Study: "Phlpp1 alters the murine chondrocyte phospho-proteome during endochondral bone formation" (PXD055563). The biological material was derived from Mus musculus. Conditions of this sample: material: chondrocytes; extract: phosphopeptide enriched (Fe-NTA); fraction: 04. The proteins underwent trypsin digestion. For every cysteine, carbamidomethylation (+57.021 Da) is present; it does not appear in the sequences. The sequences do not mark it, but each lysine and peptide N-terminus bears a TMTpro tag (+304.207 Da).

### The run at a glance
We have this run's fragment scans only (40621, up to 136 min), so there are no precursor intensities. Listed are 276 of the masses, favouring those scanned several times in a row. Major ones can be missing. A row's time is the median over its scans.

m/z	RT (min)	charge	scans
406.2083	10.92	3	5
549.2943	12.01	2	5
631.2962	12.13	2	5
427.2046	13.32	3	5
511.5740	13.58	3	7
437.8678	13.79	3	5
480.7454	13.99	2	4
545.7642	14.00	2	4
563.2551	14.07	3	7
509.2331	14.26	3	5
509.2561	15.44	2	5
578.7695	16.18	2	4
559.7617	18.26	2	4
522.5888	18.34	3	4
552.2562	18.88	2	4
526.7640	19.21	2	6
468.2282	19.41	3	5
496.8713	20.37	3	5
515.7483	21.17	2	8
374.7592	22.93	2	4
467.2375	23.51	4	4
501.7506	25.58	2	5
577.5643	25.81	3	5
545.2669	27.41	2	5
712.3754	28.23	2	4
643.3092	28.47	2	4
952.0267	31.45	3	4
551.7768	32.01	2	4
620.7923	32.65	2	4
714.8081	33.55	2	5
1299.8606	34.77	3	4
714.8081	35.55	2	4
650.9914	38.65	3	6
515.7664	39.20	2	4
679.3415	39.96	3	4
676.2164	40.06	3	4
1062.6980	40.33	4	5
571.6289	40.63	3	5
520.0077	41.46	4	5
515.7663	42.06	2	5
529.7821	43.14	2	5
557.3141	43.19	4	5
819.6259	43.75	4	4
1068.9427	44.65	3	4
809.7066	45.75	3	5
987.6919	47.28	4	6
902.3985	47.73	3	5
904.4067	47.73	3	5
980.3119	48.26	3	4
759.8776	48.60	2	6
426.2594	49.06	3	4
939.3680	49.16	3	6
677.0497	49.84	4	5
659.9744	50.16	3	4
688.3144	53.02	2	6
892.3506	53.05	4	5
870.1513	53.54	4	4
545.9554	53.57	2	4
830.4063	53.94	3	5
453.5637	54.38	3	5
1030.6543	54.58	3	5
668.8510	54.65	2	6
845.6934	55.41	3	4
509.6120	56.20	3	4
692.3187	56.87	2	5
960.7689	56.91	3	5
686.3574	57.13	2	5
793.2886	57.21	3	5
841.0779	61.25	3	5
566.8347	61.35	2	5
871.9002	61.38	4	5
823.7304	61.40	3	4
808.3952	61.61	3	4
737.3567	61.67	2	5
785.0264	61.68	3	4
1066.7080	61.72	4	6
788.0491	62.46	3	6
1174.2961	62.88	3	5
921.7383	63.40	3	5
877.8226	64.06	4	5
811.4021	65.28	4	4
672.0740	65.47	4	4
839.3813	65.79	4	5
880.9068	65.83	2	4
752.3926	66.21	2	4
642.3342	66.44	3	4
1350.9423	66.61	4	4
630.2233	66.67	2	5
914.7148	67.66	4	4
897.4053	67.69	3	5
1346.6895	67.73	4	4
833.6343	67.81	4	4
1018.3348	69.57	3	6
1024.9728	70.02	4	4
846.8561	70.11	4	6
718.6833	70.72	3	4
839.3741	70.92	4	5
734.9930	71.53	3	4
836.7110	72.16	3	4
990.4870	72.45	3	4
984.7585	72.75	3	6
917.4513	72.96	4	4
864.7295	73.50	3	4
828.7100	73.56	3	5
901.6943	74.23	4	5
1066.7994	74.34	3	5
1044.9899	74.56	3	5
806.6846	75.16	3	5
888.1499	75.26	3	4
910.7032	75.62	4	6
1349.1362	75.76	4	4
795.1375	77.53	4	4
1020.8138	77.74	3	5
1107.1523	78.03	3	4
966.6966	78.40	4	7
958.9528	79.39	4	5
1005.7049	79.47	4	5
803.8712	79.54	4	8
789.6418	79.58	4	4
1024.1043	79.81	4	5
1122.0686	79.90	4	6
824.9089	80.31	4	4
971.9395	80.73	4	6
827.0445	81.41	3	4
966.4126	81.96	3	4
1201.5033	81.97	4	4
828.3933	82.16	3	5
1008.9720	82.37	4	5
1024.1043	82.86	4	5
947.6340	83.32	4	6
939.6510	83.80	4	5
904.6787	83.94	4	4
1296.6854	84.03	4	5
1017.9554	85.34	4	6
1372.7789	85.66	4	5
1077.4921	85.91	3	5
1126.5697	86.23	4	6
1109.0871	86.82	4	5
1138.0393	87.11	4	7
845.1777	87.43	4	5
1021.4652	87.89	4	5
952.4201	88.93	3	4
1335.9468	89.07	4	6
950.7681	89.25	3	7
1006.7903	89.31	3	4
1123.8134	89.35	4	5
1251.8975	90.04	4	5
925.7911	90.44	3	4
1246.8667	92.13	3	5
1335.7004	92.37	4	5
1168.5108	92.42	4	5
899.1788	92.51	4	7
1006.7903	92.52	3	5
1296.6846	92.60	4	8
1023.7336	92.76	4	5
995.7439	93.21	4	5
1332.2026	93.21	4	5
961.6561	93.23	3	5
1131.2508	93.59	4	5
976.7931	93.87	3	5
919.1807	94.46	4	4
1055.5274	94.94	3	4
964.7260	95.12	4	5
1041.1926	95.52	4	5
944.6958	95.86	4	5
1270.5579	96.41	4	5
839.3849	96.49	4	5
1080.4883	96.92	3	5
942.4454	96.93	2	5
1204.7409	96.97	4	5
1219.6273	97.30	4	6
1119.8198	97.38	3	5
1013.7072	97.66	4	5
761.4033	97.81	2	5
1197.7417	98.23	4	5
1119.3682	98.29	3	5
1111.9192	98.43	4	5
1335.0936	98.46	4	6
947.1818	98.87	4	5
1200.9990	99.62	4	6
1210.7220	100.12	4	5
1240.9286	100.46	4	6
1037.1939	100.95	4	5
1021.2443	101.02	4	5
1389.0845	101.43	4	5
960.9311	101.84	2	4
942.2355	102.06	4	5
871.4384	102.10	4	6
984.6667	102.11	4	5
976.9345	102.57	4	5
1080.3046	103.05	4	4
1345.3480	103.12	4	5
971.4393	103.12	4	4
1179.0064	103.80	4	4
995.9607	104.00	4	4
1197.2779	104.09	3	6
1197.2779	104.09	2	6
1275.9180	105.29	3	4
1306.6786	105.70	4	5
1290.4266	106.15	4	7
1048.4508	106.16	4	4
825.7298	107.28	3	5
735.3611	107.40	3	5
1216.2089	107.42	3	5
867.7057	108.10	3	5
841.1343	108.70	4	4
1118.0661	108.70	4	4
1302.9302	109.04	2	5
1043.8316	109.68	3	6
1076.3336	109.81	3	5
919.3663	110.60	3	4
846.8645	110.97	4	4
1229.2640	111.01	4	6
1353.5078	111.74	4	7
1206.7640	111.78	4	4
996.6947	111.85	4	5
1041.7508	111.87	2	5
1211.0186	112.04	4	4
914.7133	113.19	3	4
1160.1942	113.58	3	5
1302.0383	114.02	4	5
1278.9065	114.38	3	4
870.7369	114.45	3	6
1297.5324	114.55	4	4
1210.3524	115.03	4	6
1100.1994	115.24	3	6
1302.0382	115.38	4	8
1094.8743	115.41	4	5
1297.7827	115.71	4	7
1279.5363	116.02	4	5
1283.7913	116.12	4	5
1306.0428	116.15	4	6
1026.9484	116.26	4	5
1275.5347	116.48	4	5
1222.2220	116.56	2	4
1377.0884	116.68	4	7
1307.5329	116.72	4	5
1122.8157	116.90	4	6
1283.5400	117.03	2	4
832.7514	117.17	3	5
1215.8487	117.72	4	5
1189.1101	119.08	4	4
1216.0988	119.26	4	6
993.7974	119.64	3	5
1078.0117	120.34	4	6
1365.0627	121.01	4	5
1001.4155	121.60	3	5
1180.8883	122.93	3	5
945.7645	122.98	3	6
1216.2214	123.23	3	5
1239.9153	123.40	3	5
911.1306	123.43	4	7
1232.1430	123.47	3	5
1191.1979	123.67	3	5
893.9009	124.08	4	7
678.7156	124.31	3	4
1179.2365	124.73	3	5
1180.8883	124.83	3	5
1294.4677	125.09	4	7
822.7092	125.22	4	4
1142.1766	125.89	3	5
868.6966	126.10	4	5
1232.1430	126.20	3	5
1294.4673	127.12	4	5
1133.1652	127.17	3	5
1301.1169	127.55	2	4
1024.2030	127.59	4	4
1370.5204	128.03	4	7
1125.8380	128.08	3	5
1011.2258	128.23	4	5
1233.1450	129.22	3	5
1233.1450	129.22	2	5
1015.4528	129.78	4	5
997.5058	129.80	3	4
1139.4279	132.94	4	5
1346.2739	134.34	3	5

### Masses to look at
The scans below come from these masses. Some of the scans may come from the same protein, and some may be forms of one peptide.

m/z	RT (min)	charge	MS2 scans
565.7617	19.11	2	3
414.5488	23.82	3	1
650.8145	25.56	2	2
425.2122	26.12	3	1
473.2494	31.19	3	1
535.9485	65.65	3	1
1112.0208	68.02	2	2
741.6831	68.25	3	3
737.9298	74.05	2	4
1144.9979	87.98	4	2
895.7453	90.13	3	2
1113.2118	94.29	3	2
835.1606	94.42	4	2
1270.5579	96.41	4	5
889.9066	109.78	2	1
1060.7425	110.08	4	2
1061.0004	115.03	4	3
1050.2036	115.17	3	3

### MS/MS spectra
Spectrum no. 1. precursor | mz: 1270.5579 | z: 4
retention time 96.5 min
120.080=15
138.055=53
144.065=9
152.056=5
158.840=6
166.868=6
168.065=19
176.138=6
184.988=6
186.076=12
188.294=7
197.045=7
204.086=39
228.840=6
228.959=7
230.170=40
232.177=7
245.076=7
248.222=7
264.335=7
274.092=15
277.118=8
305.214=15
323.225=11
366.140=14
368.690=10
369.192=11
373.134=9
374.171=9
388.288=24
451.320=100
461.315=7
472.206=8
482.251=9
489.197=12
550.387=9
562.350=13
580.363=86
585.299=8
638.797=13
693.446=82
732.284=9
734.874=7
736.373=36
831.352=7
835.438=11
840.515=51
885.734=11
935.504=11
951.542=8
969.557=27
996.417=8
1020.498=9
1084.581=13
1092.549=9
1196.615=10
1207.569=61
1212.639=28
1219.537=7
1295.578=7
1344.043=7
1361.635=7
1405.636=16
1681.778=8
Likeliest peptide: RCDVQEDS(+79.97)EGSETDDNKDST(+79.97)PFEDNEVQDEFLEK [0.35] / RCDVQEDS(+79.97)EGS(+79.97)ETDDNKDSTPFEDNEVQDEFLEK [0.20] / RCDVQEDS(+79.97)EGSETDDNKDS(+79.97)TPFEDNEVQDEFLEK [0.15] / RCDVQEDS(+79.97)EGSET(+79.97)DDNKDSTPFEDNEVQDEFLEK [0.10]
Positional isomers that this scan does not fully resolve.
From: Tyrosine-protein kinase BAZ1B (Baz1b, Q9Z277)
What each peak is for the leading candidate:
mz,ion
120.080,imm(F)
245.076,int ED
277.118,int FE
305.214,whole tag
368.690,b(3) 2+
373.134,int QED
374.171,int PFE
451.320,y(1)
461.315,b(1)
472.206,int DVQE
482.251,b(5) 2+
489.197,int PFED
562.350,y(2)-H2O
580.363,y(2)
638.797,b(8)-H3PO4 2+
693.446,y(3)
732.284,int PFEDNE
736.373,b(3)
835.438,b(4)
840.515,y(4)
951.542,y(5)-H2O
969.557,y(5)
1084.581,y(6)
1092.549,b(6)
1207.569,b(7)
1212.639,y(7)
1405.636,b(9)-H3PO4

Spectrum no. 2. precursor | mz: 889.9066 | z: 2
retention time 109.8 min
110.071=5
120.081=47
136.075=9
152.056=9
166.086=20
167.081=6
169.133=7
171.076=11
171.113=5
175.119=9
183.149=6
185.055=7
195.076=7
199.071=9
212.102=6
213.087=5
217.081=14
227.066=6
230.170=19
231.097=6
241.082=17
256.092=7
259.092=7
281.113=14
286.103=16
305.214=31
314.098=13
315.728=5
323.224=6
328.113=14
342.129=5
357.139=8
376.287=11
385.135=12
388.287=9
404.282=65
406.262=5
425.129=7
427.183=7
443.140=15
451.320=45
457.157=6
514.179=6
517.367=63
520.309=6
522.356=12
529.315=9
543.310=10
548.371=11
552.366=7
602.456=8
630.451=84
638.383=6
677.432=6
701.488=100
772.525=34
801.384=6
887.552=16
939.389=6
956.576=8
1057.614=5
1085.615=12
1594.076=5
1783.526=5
Likeliest peptide: VLLAADS(+79.97)EEEGDF [0.99]
From: Mediator of DNA damage checkpoint protein 1 (Mdc1, Q5PSV9)
What each peak is:
mz,ion
120.081,imm(F)
166.086,y(1)
231.097,int EE-CO
241.082,int EE-H2O
259.092,int EE
281.113,y(2)
305.214,whole tag
376.287,a(1)
404.282,b(1)
517.367,b(2)
602.456,a(3)
630.451,b(3)
701.488,b(4)
772.525,b(5)
887.552,b(6)
956.576,b(7)-H3PO4
1085.615,b(8)-H3PO4

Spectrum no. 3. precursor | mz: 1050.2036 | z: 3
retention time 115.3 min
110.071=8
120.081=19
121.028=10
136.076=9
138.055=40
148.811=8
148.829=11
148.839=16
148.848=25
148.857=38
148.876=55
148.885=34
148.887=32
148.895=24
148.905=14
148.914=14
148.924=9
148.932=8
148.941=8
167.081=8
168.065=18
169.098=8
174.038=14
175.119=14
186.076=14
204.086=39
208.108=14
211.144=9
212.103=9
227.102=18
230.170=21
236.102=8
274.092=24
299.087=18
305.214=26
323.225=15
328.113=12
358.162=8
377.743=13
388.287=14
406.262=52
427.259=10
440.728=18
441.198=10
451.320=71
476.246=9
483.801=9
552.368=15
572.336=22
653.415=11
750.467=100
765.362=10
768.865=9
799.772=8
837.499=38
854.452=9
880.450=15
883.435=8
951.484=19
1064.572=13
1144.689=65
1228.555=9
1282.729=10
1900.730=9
Likeliest peptide: TPS(+79.97)PLALEDTVELSS(+79.97)PPLSPTTK [0.55] / TPS(+79.97)PLALEDT(+79.97)VELSSPPLSPTTK [0.25] / TPS(+79.97)PLALEDTVELS(+79.97)SPPLSPTTK [0.20]
Positional isomers that this scan does not fully resolve.
From: Lymphocyte-specific protein 1 (Lsp1, P19973)
What each peak is for the leading candidate:
mz,ion
305.214,whole tag
358.162,int LED
406.262,b(1)
451.320,y(1)
552.368,y(2)
572.336,b(3)-H3PO4
653.415,y(3)
750.467,y(4)
837.499,y(5)
880.450,b(5)
951.484,b(6)
1064.572,b(7)
1144.689,y(8)

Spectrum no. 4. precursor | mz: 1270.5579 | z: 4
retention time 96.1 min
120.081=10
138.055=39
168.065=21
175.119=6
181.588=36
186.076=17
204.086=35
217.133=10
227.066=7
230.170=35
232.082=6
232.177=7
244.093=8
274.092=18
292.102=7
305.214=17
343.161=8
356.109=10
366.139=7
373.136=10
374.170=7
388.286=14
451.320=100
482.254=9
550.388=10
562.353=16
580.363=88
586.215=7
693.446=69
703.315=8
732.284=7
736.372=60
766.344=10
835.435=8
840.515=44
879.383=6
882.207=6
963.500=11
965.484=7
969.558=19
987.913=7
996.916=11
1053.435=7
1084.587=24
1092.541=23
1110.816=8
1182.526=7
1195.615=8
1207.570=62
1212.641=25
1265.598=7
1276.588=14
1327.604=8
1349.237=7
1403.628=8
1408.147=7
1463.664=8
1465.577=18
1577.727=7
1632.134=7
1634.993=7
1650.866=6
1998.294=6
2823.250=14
Likeliest peptide: RCDVQEDS(+79.97)EGSETDDNKDST(+79.97)PFEDNEVQDEFLEK [0.30] / RCDVQEDS(+79.97)EGS(+79.97)ETDDNKDSTPFEDNEVQDEFLEK [0.15] / RCDVQEDS(+79.97)EGSETDDNKDS(+79.97)TPFEDNEVQDEFLEK [0.15] / RCDVQEDS(+79.97)EGSET(+79.97)DDNKDSTPFEDNEVQDEFLEK [0.10]
Positional isomers that this scan does not fully resolve.
From: Tyrosine-protein kinase BAZ1B (Baz1b, Q9Z277), if the peptide is right
What each peak is for the leading candidate:
mz,ion
120.081,imm(F)
244.093,int NE
305.214,whole tag
343.161,int DVQ
373.136,int QED
374.170,int PFE
451.320,y(1)
482.254,b(5) 2+
562.353,y(2)-H2O
580.363,y(2)
693.446,y(3)
703.315,b(9)-H3PO4 2+
732.284,int PFEDNE
736.372,b(3)
835.435,b(4)
840.515,y(4)
963.500,b(5)
969.558,y(5)
1084.587,y(6)
1092.541,b(6)
1195.615,y(7)-NH3
1207.570,b(7)
1212.641,y(7)
1276.588,b(8)-H3PO4

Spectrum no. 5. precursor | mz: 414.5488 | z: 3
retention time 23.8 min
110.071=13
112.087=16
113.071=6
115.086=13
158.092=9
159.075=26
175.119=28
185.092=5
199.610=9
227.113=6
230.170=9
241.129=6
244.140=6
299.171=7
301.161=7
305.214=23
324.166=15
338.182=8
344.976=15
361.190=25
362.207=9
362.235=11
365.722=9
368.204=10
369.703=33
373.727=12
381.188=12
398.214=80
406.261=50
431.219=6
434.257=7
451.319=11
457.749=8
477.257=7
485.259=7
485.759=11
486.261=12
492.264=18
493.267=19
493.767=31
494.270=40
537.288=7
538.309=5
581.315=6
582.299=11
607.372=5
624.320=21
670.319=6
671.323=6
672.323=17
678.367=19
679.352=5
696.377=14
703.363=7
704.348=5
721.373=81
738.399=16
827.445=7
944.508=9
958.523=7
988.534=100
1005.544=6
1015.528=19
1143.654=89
Likeliest peptide: none found

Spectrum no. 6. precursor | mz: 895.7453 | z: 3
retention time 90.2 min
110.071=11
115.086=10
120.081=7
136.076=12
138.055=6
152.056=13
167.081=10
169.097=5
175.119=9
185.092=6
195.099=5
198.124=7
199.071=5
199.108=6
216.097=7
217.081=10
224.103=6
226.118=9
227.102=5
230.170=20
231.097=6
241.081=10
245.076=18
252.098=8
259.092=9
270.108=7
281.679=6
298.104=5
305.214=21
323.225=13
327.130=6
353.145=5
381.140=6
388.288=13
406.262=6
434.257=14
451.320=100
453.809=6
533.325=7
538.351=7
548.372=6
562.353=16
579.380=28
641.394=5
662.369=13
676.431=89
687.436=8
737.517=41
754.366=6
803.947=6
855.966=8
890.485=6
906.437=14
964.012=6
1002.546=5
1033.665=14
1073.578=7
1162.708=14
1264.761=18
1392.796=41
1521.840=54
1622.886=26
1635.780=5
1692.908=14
Likeliest peptide: not identified

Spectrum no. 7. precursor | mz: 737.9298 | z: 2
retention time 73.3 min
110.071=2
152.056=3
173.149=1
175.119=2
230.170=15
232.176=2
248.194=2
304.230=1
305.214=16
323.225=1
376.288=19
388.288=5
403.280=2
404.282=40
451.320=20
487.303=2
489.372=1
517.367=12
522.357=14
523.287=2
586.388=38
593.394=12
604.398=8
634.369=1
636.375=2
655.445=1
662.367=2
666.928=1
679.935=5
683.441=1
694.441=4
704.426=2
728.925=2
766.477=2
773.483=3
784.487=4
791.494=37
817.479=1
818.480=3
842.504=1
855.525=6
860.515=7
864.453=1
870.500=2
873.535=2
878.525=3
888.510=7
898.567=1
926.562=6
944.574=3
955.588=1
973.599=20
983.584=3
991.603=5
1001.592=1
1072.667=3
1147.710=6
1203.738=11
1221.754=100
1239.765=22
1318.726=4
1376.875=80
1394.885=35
Likeliest peptide: VLS(+79.97)PTAAK [0.99]
From: Serine/threonine-protein phosphatase 1 regulatory subunit 10 (Ppp1r10, Q80W00)
What each peak is:
mz,ion
305.214,whole tag
376.288,a(1)
404.282,b(1)
451.320,y(1)
487.303,y(7)-H3PO4 2+
489.372,a(2)
517.367,b(2)
522.357,y(2)
586.388,b(3)-H3PO4
593.394,y(3)
683.441,b(4)-H3PO4
694.441,y(4)
728.925,p-H2O 2+
773.483,y(5)-H2O
784.487,b(5)-H3PO4
791.494,y(5)
855.525,b(6)-H3PO4
860.515,y(6)-H3PO4
864.453,b(5)-H2O
926.562,b(7)-H3PO4
973.599,y(7)-H3PO4

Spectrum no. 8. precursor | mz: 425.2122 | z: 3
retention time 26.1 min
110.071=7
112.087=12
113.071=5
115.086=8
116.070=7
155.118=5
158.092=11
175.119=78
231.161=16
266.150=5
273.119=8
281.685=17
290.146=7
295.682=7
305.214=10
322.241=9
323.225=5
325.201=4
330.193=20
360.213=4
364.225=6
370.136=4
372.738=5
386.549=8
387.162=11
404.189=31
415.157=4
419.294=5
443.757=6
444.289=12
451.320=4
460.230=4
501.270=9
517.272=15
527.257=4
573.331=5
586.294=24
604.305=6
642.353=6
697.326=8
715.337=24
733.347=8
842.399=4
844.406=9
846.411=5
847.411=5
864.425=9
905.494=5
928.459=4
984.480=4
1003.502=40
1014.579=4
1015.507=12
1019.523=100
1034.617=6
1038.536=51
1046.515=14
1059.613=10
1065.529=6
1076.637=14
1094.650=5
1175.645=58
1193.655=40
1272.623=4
Likeliest peptide: RES(+79.97)INDR [0.99]
From: Tyrosine-protein kinase BAZ1B (Baz1b, Q9Z277)
What each peak is:
mz,ion
112.087,imm(R-NH3)
158.092,y(1)-NH3
175.119,y(1)
231.161,b(1) 2+
273.119,y(2)-NH3
290.146,y(2)
295.682,b(2) 2+
305.214,whole tag
330.193,b(3)-H3PO4 2+
387.162,y(3)-NH3
404.189,y(3)
443.757,b(5)-H3PO4 2+
501.270,b(6)-H3PO4 2+
517.272,y(4)
573.331,b(2)-NH3
586.294,y(5)-H3PO4
715.337,y(6)-H3PO4
984.480,b(5)

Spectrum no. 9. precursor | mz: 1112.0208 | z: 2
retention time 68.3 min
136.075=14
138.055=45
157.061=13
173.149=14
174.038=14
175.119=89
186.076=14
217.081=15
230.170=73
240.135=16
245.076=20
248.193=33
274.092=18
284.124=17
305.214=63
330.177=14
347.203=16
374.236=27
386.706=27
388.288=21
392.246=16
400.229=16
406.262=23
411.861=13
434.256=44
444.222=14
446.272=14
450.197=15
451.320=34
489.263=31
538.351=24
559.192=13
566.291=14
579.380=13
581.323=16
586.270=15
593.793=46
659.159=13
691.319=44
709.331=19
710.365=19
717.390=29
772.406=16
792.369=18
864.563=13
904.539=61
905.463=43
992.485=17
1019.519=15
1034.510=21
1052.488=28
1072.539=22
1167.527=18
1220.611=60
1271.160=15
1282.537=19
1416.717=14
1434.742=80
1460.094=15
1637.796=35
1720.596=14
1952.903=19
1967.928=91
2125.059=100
Likeliest peptide: SDSDT(+79.97)LSVETSPSSVATR [0.45] / S(+79.97)DSDTLSVETSPSSVATR [0.30] / SDS(+79.97)DTLSVETSPSSVATR [0.25]
Positional isomers that this scan does not fully resolve.
From: DNA (cytosine-5)-methyltransferase 1 (Dnmt1, P13864)
What each peak is for the leading candidate:
mz,ion
175.119,y(1)
305.214,whole tag
330.177,y(3)-NH3
347.203,y(3)
392.246,b(1)
446.272,y(4)
489.263,b(2)-H2O
691.319,b(4)-H2O
709.331,b(4)
717.390,y(7)
792.369,b(5)-H3PO4
905.463,y(9)
992.485,b(7)-H3PO4
1034.510,y(10)
1220.611,y(12)

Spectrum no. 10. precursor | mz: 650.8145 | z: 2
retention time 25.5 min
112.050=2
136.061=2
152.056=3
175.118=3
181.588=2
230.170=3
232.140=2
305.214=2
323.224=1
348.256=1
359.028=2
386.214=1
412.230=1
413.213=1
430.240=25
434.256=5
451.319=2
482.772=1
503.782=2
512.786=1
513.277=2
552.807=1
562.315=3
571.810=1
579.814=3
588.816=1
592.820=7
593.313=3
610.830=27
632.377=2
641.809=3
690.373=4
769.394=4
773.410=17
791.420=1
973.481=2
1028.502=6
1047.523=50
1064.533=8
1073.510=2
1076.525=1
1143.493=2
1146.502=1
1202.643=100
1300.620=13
Likeliest peptide: EGAQT(+79.97)PTGR [0.99]
From: Mediator of DNA damage checkpoint protein 1 (Mdc1, Q5PSV9)
What each peak is:
mz,ion
175.118,y(1)
232.140,y(2)
305.214,whole tag
412.230,y(4)-H2O
413.213,y(4)-NH3
430.240,y(4)
434.256,b(1)
513.277,y(5)-H3PO4
562.315,b(3)
641.809,p-H2O 2+
690.373,b(4)
769.394,y(8)-H3PO4
773.410,b(5)-H3PO4
1300.620,p

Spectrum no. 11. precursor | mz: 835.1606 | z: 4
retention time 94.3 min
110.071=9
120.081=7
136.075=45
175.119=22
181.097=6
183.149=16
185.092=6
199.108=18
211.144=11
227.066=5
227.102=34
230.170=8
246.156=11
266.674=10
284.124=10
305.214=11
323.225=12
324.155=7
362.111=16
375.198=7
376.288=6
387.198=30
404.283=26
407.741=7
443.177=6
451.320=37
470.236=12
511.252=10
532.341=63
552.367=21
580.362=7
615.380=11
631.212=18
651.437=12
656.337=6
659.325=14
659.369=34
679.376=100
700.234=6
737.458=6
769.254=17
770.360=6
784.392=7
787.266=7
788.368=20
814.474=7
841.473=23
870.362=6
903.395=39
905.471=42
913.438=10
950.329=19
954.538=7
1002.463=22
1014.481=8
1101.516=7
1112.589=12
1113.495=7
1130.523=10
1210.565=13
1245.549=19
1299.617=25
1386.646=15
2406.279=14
Likeliest peptide: VQM(+15.99)PEPLLTGPEIQSPTSTEQSVT(+79.97)PDR [0.95] / VQM(+15.99)PEPLLTGPEIQSPTSTEQS(+79.97)VTPDR [0.05]
Positional isomers that this scan does not fully resolve.
From: Mediator of DNA damage checkpoint protein 1 (Mdc1, Q5PSV9)
What each peak is for the leading candidate:
mz,ion
175.119,y(1)
284.124,int GPE
305.214,whole tag
324.155,int PEP
376.288,a(1)
387.198,y(3)
404.283,b(1)
470.236,y(4)-H3PO4
532.341,b(2)
615.380,b(3)-CH4SO
656.337,y(6)-H3PO4
679.376,b(3)
784.392,y(7)-H3PO4
841.473,b(5)-CH4SO
905.471,b(5)
913.438,y(8)-H3PO4
1014.481,y(9)-H3PO4
1101.516,y(10)-H3PO4
1299.617,y(12)-H3PO4
1386.646,y(13)-H3PO4

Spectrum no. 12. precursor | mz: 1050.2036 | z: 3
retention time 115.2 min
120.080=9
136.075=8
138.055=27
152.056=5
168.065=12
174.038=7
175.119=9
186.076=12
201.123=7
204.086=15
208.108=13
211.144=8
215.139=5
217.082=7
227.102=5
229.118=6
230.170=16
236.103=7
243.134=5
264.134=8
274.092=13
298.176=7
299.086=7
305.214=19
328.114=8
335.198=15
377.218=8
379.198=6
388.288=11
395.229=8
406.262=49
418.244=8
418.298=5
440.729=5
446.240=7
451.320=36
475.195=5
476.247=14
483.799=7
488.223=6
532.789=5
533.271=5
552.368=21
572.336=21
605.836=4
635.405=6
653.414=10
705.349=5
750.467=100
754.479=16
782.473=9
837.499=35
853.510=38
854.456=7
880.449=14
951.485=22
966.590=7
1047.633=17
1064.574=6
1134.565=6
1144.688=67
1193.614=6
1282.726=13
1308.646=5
Likeliest peptide: TPS(+79.97)PLALEDTVELSS(+79.97)PPLSPTTK [0.70] / TPS(+79.97)PLALEDTVELS(+79.97)SPPLSPTTK [0.25]
Positional isomers that this scan does not fully resolve.
From: Lymphocyte-specific protein 1 (Lsp1, P19973)
What each peak is for the leading candidate:
mz,ion
201.123,int TV
211.144,int PL
215.139,int LE-CO
217.082,int DT
229.118,int VE
243.134,int LE
298.176,int PLS
305.214,whole tag
395.229,int PPLS
406.262,b(1)
451.320,y(1)
475.195,int PS(+79.97)PL
552.368,y(2)
572.336,b(3)-H3PO4
635.405,y(3)-H2O
653.414,y(3)
750.467,y(4)
782.473,b(5)-H3PO4
837.499,y(5)
853.510,b(6)-H3PO4
880.449,b(5)
951.485,b(6)
966.590,b(7)-H3PO4
1047.633,y(7)
1064.574,b(7)
1144.688,y(8)
1193.614,b(8)
1308.646,b(9)

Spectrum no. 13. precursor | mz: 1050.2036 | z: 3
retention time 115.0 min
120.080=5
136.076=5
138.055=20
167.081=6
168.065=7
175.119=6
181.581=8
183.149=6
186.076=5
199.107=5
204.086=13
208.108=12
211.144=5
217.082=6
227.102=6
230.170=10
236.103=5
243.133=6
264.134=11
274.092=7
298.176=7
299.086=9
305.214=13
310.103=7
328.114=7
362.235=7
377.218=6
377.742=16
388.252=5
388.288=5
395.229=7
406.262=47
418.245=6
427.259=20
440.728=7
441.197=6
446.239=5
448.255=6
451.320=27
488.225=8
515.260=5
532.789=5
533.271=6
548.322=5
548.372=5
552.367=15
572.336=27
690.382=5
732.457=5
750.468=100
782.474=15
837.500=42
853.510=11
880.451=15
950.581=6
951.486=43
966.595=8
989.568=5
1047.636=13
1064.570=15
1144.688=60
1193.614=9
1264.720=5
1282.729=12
Likeliest peptide: TPS(+79.97)PLALEDTVELSS(+79.97)PPLSPTTK [0.55] / TPS(+79.97)PLALEDT(+79.97)VELSSPPLSPTTK [0.25] / TPS(+79.97)PLALEDTVELS(+79.97)SPPLSPTTK [0.20]
Positional isomers that this scan does not fully resolve.
From: Lymphocyte-specific protein 1 (Lsp1, P19973)
What each peak is for the leading candidate:
mz,ion
183.149,int PL-CO
199.107,int PT
211.144,int PL
217.082,int DT
243.133,int LE
298.176,int PLS
305.214,whole tag
395.229,int PPLS
406.262,b(1)
451.320,y(1)
552.367,y(2)
572.336,b(3)-H3PO4
732.457,y(4)-H2O
750.468,y(4)
782.474,b(5)-H3PO4
837.500,y(5)
853.510,b(6)-H3PO4
880.451,b(5)
950.581,y(6)
951.486,b(6)
966.595,b(7)-H3PO4
1047.636,y(7)
1064.570,b(7)
1144.688,y(8)
1193.614,b(8)

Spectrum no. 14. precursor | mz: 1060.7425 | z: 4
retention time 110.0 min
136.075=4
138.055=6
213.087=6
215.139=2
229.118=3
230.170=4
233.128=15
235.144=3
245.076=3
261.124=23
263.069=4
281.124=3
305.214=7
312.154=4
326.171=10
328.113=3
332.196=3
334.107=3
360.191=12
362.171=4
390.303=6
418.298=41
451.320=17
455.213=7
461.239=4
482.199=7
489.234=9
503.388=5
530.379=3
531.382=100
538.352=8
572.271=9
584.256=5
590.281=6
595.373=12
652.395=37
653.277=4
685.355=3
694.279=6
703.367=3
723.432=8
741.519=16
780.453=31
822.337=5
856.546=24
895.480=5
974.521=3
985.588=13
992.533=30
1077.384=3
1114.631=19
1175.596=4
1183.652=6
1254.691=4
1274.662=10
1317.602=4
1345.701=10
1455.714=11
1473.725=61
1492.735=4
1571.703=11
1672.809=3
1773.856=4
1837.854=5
Likeliest peptide: LIPLDEECAM(+15.99)DETPYVETLEPGGSGGS(+79.97)PDGAGGSK [0.90] / LIPLDEECAM(+15.99)DETPYVETLEPGGS(+79.97)GGSPDGAGGSK [0.10]
Positional isomers that this scan does not fully resolve.
From: Serine/threonine-protein phosphatase 1 regulatory subunit 10 (Ppp1r10, Q80W00)
What each peak is for the leading candidate:
mz,ion
136.075,imm(Y)
213.087,int PD
215.139,int TL
229.118,int LD
233.128,int PY-CO
245.076,int DE
261.124,int PY
263.069,int M(+15.99)D
305.214,whole tag
326.171,int PLD
334.107,int AM(+15.99)D
360.191,int PYV
362.171,int TPY
390.303,a(1)
418.298,b(1)
451.320,y(1)
455.213,int PLDE
461.239,int TPYV
489.234,int PYVE
503.388,a(2)
531.382,b(2)
538.352,y(2)
584.256,int PLDEE
590.281,int PYVET
595.373,y(3)
652.395,y(4)
703.367,int PYVETL
723.432,y(5)
741.519,b(4)
780.453,y(6)
856.546,b(5)
895.480,y(7)
974.521,y(8)-H2O
985.588,b(6)
992.533,y(8)
1114.631,b(7)
1175.596,y(11)-H3PO4
1274.662,b(8)
1345.701,b(9)
1473.725,y(15)-H3PO4
1492.735,b(10)
1571.703,y(15)
1672.809,b(12)-CH4SO
1773.856,b(13)-CH4SO
1837.854,b(13)

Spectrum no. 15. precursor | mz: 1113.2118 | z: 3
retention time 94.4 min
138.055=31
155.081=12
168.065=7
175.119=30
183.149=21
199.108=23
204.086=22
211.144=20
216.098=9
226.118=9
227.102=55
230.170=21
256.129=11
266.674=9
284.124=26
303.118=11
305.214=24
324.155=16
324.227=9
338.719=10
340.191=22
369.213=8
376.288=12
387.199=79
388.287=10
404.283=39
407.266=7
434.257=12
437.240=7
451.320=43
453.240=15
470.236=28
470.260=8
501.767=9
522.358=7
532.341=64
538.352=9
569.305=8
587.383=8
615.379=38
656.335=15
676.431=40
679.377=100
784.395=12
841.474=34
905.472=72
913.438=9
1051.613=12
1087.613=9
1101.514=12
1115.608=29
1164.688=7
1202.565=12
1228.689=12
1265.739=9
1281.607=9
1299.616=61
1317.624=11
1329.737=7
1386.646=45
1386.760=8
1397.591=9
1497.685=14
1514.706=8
The same neutral mass as scan 11, at another charge and at about the same time. Recurring here: scan 11's b(1), b(2), b(3), b(5), y(1) and y(3).
Likeliest peptide: VQM(+15.99)PEPLLTGPEIQSPTSTEQSVT(+79.97)PDR [0.99]
From: Mediator of DNA damage checkpoint protein 1 (Mdc1, Q5PSV9)
What each peak is:
mz,ion
155.081,int GP
175.119,y(1)
183.149,int PL-CO
199.108,int PT
211.144,int PL
216.098,int QS
227.102,int PE
256.129,int TGP
284.124,int GPE
305.214,whole tag
324.155,int PEP
324.227,int PLL
369.213,int LTGP
376.288,a(1)
387.199,y(3)
404.283,b(1)
437.240,int PEPL
470.236,y(4)-H3PO4
532.341,b(2)
569.305,y(5)-H3PO4
615.379,b(3)-CH4SO
656.335,y(6)-H3PO4
679.377,b(3)
784.395,y(7)-H3PO4
841.474,b(5)-CH4SO
905.472,b(5)
913.438,y(8)-H3PO4
1051.613,b(7)-CH4SO
1087.613,a(7)
1101.514,y(10)-H3PO4
1115.608,b(7)
1164.688,b(8)-CH4SO
1202.565,y(11)-H3PO4
1228.689,b(8)
1265.739,b(9)-CH4SO
1281.607,y(23) 2+
1299.616,y(12)-H3PO4
1329.737,b(9)
1386.646,y(13)-H3PO4
1386.760,b(10)
1397.591,y(12)
1514.706,y(14)-H3PO4

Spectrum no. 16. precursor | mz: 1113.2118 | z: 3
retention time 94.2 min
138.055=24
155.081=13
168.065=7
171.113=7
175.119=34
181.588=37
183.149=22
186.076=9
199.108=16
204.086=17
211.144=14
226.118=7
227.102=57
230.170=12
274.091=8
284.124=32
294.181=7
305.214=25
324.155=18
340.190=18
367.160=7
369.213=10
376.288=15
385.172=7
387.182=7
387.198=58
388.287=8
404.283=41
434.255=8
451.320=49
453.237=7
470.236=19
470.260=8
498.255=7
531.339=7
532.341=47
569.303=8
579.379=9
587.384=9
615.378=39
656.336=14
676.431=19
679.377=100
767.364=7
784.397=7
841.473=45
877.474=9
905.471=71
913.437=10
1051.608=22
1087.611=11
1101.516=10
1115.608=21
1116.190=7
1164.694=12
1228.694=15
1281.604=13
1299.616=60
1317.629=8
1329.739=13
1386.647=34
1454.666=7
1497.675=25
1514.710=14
Same precursor as scan 15 and at about the same time. The peaks in common include that scan's b(3), b(5), b(7), b(8), b(9), y(1), y(3) and y(23) 2+.
Likeliest peptide: VQM(+15.99)PEPLLTGPEIQSPTSTEQSVT(+79.97)PDR [0.99]
From: Mediator of DNA damage checkpoint protein 1 (Mdc1, Q5PSV9)
What each peak is:
mz,ion
155.081,int GP
171.113,int PT-CO
175.119,y(1)
183.149,int PL-CO
199.108,int PT
211.144,int PL
227.102,int PE
284.124,int GPE
305.214,whole tag
324.155,int PEP
369.213,int LTGP
376.288,a(1)
385.172,int TGPE
387.198,y(3)
404.283,b(1)
470.236,y(4)-H3PO4
532.341,b(2)
569.303,y(5)-H3PO4
615.378,b(3)-CH4SO
656.336,y(6)-H3PO4
679.377,b(3)
784.397,y(7)-H3PO4
841.473,b(5)-CH4SO
877.474,a(5)
905.471,b(5)
913.437,y(8)-H3PO4
1051.608,b(7)-CH4SO
1087.611,a(7)
1101.516,y(10)-H3PO4
1115.608,b(7)
1164.694,b(8)-CH4SO
1228.694,b(8)
1281.604,y(23) 2+
1299.616,y(12)-H3PO4
1329.739,b(9)
1386.647,y(13)-H3PO4
1514.710,y(14)-H3PO4

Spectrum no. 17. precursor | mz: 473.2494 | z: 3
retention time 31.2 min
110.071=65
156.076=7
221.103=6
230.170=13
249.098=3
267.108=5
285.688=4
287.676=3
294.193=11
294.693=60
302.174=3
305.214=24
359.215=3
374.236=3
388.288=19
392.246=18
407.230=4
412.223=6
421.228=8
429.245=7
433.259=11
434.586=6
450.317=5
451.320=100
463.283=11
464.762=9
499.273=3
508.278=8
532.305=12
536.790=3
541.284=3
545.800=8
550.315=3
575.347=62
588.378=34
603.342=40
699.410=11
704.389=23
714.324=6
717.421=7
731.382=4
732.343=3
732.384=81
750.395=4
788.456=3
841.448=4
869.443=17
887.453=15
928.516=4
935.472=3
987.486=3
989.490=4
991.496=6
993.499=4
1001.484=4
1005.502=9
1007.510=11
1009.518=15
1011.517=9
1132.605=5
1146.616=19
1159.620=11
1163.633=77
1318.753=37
Likeliest peptide: SAS(+79.97)AEHK [0.99]
From: TRAF3-interacting protein 1 (Traf3ip1, Q149C2)
What each peak is:
mz,ion
110.071,imm(H)
249.098,int EH-H2O
267.108,int EH
294.693,y(2) 2+
305.214,whole tag
359.215,y(3) 2+
392.246,b(1)
429.245,y(5)-H3PO4 2+
451.320,y(1)
463.283,b(2)
464.762,y(6)-H3PO4 2+
532.305,b(3)-H3PO4
588.378,y(2)
603.342,b(4)-H3PO4
699.410,y(3)-H2O
717.421,y(3)
732.384,b(5)-H3PO4
788.456,y(4)
869.443,b(6)-H3PO4
928.516,y(6)-H3PO4

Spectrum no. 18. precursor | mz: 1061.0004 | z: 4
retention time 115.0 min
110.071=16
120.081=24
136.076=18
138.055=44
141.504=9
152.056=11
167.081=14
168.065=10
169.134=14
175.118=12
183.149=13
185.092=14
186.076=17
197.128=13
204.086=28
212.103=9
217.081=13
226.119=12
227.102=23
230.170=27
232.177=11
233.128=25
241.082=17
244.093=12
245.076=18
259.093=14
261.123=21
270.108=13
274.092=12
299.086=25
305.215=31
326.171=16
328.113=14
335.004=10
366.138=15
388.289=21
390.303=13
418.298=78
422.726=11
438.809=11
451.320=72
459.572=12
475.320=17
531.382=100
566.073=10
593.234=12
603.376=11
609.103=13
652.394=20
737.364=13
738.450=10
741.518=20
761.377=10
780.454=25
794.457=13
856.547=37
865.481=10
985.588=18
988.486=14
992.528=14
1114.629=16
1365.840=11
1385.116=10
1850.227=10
Likeliest peptide: LIPLDEECAM(+15.99)DETPYVETLEPGGSGGS(+79.97)PDGAGGSK with an M+1 precursor [0.55] / LIPLDEECAM(+15.99)DETPYVETLEPGGS(+79.97)GGSPDGAGGSK with an M+1 precursor [0.15] / LIPLDEECAM(+15.99)DET(+79.97)PYVETLEPGGSGGSPDGAGGSK with an M+1 precursor [0.10] / LIPLDEECAMDET(+79.97)PYVETLEP(+15.99)GGSGGSPDGAGGSK with an M+1 precursor [0.05]
Positional isomers that this scan does not fully resolve.
From: Serine/threonine-protein phosphatase 1 regulatory subunit 10 (Ppp1r10, Q80W00)
What each peak is for the leading candidate:
mz,ion
136.076,imm(Y)
212.103,int PGG
244.093,int DGA
270.108,int PDG
305.215,whole tag
326.171,int PLD
390.303,a(1)
418.298,b(1)
451.320,y(1)
531.382,b(2)
652.394,y(4)
737.364,y(15)-H3PO4 2+
741.518,b(4)
780.454,y(6)
856.547,b(5)
985.588,b(6)
992.528,y(8)
1114.629,b(7)

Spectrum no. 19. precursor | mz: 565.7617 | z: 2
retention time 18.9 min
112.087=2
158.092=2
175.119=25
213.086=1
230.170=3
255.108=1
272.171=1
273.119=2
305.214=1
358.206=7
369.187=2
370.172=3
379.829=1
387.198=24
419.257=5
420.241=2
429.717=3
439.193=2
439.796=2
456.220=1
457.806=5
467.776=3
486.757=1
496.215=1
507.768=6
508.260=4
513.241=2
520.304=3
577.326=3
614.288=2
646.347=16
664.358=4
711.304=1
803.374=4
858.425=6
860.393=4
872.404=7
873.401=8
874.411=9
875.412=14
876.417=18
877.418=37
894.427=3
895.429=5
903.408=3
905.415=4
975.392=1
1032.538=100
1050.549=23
Likeliest peptide: NTGS(+79.97)PDR [0.99]
From: Tyrosine-protein kinase BAZ1B (Baz1b, Q9Z277)
What each peak is:
mz,ion
112.087,imm(R-NH3)
158.092,y(1)-NH3
175.119,y(1)
273.119,y(2)-NH3
305.214,whole tag
369.187,y(3)-H2O
370.172,y(3)-NH3
387.198,y(3)
419.257,b(1)
456.220,y(4)-H3PO4
513.241,y(5)-H3PO4
520.304,b(2)
577.326,b(3)
614.288,y(6)-H3PO4
646.347,b(4)-H3PO4
858.425,b(6)-H3PO4

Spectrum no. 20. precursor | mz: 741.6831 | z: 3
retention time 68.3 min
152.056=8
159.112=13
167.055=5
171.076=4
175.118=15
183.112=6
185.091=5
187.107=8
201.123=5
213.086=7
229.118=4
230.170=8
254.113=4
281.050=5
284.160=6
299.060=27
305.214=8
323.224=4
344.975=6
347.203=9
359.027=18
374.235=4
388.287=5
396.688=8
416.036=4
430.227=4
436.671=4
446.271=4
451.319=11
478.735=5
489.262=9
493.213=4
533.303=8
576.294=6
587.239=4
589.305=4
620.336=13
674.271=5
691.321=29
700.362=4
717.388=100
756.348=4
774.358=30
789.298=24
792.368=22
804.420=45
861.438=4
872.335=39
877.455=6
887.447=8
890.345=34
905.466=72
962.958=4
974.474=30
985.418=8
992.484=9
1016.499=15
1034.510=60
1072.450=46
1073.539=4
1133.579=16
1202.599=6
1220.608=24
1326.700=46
Likeliest peptide: S(+79.97)DSDTLSVETSPSSVATR [0.90] / SDS(+79.97)DTLSVETSPSSVATR [0.10]
Positional isomers that this scan does not fully resolve.
From: DNA (cytosine-5)-methyltransferase 1 (Dnmt1, P13864)
What each peak is for the leading candidate:
mz,ion
159.112,int SV-CO
175.118,y(1)
183.112,int LS-H2O
185.091,int SP
187.107,int SV
201.123,int LS
229.118,int VE
305.214,whole tag
347.203,y(3)
446.271,y(4)
489.262,b(2)-H3PO4
533.303,y(5)
576.294,b(3)-H3PO4
587.239,b(2)
620.336,y(6)
674.271,b(3)
691.321,b(4)-H3PO4
700.362,y(7)-NH3
717.388,y(7)
789.298,b(4)
792.368,b(5)-H3PO4
804.420,y(8)
872.335,b(5)-H2O
890.345,b(5)
905.466,y(9)
985.418,b(6)-H2O
992.484,b(7)-H3PO4
1016.499,y(10)-H2O
1034.510,y(10)
1072.450,b(7)-H2O
1133.579,y(11)
1202.599,y(12)-H2O
1220.608,y(12)

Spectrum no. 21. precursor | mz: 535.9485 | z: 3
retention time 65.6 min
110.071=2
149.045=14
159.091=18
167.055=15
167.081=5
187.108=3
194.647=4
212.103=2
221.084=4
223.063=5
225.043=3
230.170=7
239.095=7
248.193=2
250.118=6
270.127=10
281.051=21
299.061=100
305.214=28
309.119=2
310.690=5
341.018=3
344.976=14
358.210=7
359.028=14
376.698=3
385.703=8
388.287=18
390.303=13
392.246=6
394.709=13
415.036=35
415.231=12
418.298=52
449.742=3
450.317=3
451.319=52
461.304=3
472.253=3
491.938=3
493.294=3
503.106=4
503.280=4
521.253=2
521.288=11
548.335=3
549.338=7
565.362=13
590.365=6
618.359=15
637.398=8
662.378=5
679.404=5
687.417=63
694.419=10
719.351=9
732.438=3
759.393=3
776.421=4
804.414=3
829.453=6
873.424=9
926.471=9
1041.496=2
Likeliest peptide: IMS(+79.97)PNNNK [0.99]
From: Tyrosine-protein kinase BAZ1B (Baz1b, Q9Z277)
What each peak is:
mz,ion
305.214,whole tag
390.303,a(1)
418.298,b(1)
451.319,y(1)
548.335,y(2)-NH3
549.338,b(2)
565.362,y(2)
618.359,b(3)-H3PO4
662.378,y(3)-NH3
679.404,y(3)
776.421,y(4)-NH3
829.453,b(5)-H3PO4

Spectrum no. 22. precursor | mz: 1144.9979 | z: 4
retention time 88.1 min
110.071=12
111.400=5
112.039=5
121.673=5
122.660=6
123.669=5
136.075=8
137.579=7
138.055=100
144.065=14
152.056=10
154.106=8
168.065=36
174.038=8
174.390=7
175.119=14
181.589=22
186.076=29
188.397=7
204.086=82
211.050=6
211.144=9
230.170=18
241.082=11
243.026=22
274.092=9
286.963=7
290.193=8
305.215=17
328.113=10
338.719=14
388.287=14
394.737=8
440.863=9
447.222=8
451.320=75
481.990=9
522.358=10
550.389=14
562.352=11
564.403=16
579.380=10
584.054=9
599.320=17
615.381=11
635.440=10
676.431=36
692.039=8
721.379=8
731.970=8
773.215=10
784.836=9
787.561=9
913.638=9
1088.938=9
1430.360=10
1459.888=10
Likeliest peptide: unknown

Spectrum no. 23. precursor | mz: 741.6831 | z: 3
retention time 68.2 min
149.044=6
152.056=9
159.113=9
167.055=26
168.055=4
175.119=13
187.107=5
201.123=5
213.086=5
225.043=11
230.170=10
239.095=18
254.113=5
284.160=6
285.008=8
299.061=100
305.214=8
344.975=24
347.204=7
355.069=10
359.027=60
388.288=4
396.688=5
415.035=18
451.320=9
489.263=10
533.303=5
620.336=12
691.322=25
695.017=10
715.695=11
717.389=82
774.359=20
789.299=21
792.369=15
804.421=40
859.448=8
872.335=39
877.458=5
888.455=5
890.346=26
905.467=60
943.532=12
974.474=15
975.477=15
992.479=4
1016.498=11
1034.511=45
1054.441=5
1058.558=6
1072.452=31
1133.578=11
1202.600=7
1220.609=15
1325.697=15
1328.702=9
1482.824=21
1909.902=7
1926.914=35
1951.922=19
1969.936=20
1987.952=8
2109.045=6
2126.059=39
Same precursor as scan 20 and at about the same time. The peaks in common include that scan's y(5), y(6), y(7), y(8), y(9), y(10), y(11) and y(12).
Likeliest peptide: S(+79.97)DSDTLSVETSPSSVATR [0.55] / SDS(+79.97)DTLSVETSPSSVATR [0.45]
Positional isomers that this scan does not fully resolve.
From: DNA (cytosine-5)-methyltransferase 1 (Dnmt1, P13864)
What each peak is for the leading candidate:
mz,ion
159.113,int SV-CO
175.119,y(1)
187.107,int SV
201.123,int LS
305.214,whole tag
347.204,y(3)
489.263,b(2)-H3PO4
533.303,y(5)
620.336,y(6)
691.322,b(4)-H3PO4
717.389,y(7)
789.299,b(4)
792.369,b(5)-H3PO4
804.421,y(8)
872.335,b(5)-H2O
890.346,b(5)
905.467,y(9)
992.479,b(7)-H3PO4
1016.498,y(10)-H2O
1034.511,y(10)
1072.452,b(7)-H2O
1133.578,y(11)
1202.600,y(12)-H2O
1220.609,y(12)

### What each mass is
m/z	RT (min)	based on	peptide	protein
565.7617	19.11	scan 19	NTGS(+79.97)PDR	Baz1b
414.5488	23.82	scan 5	unknown	-
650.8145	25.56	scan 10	EGAQT(+79.97)PTGR	Mdc1
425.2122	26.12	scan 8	RES(+79.97)INDR	Baz1b
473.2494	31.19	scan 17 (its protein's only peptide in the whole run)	SAS(+79.97)AEHK	Traf3ip1 (rests on one peptide)
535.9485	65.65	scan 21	IMS(+79.97)PNNNK	Baz1b
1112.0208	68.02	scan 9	SDSDT(+79.97)LSVETSPSSVATR (site uncertain)	Dnmt1
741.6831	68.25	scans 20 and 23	S(+79.97)DSDTLSVETSPSSVATR (site uncertain)	Dnmt1
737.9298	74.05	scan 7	VLS(+79.97)PTAAK	Ppp1r10
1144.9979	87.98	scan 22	unknown	-
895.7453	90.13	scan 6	unknown	-
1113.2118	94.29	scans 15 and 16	VQM(+15.99)PEPLLTGPEIQSPTSTEQSVT(+79.97)PDR	Mdc1
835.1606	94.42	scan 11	VQM(+15.99)PEPLLTGPEIQSPTSTEQSVT(+79.97)PDR (site uncertain)	Mdc1
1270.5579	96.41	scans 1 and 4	RCDVQEDS(+79.97)EGSETDDNKDST(+79.97)PFEDNEVQDEFLEK (site uncertain)	Baz1b
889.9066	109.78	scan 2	VLLAADS(+79.97)EEEGDF	Mdc1
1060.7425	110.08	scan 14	LIPLDEECAM(+15.99)DETPYVETLEPGGSGGS(+79.97)PDGAGGSK (site uncertain)	Ppp1r10
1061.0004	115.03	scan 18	LIPLDEECAM(+15.99)DETPYVETLEPGGSGGS(+79.97)PDGAGGSK with an M+1 precursor (site uncertain)	Ppp1r10
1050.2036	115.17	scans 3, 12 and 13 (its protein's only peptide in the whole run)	TPS(+79.97)PLALEDTVELSS(+79.97)PPLSPTTK (site uncertain)	Lsp1 (rests on one peptide)

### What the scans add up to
- Scans 1, 8, 19 and 21: 4 peptides of Tyrosine-protein kinase BAZ1B (Baz1b, Q9Z277). These scans cover residues 187-193, 309-315, 372-379 and 699-732 of its 1479 residues. Scan 4 may belong here too.
- Scans 2, 10, 11, 15 and 16: 3 peptides of Mediator of DNA damage checkpoint protein 1 (Mdc1, Q5PSV9). These scans cover residues 162-174, 619-627 and 1090-1116 of its 1707 residues.
- Scans 7, 14 and 18: 2 peptides of Serine/threonine-protein phosphatase 1 regulatory subunit 10 (Ppp1r10, Q80W00). These scans cover residues 311-318 and 519-553 of its 888 residues.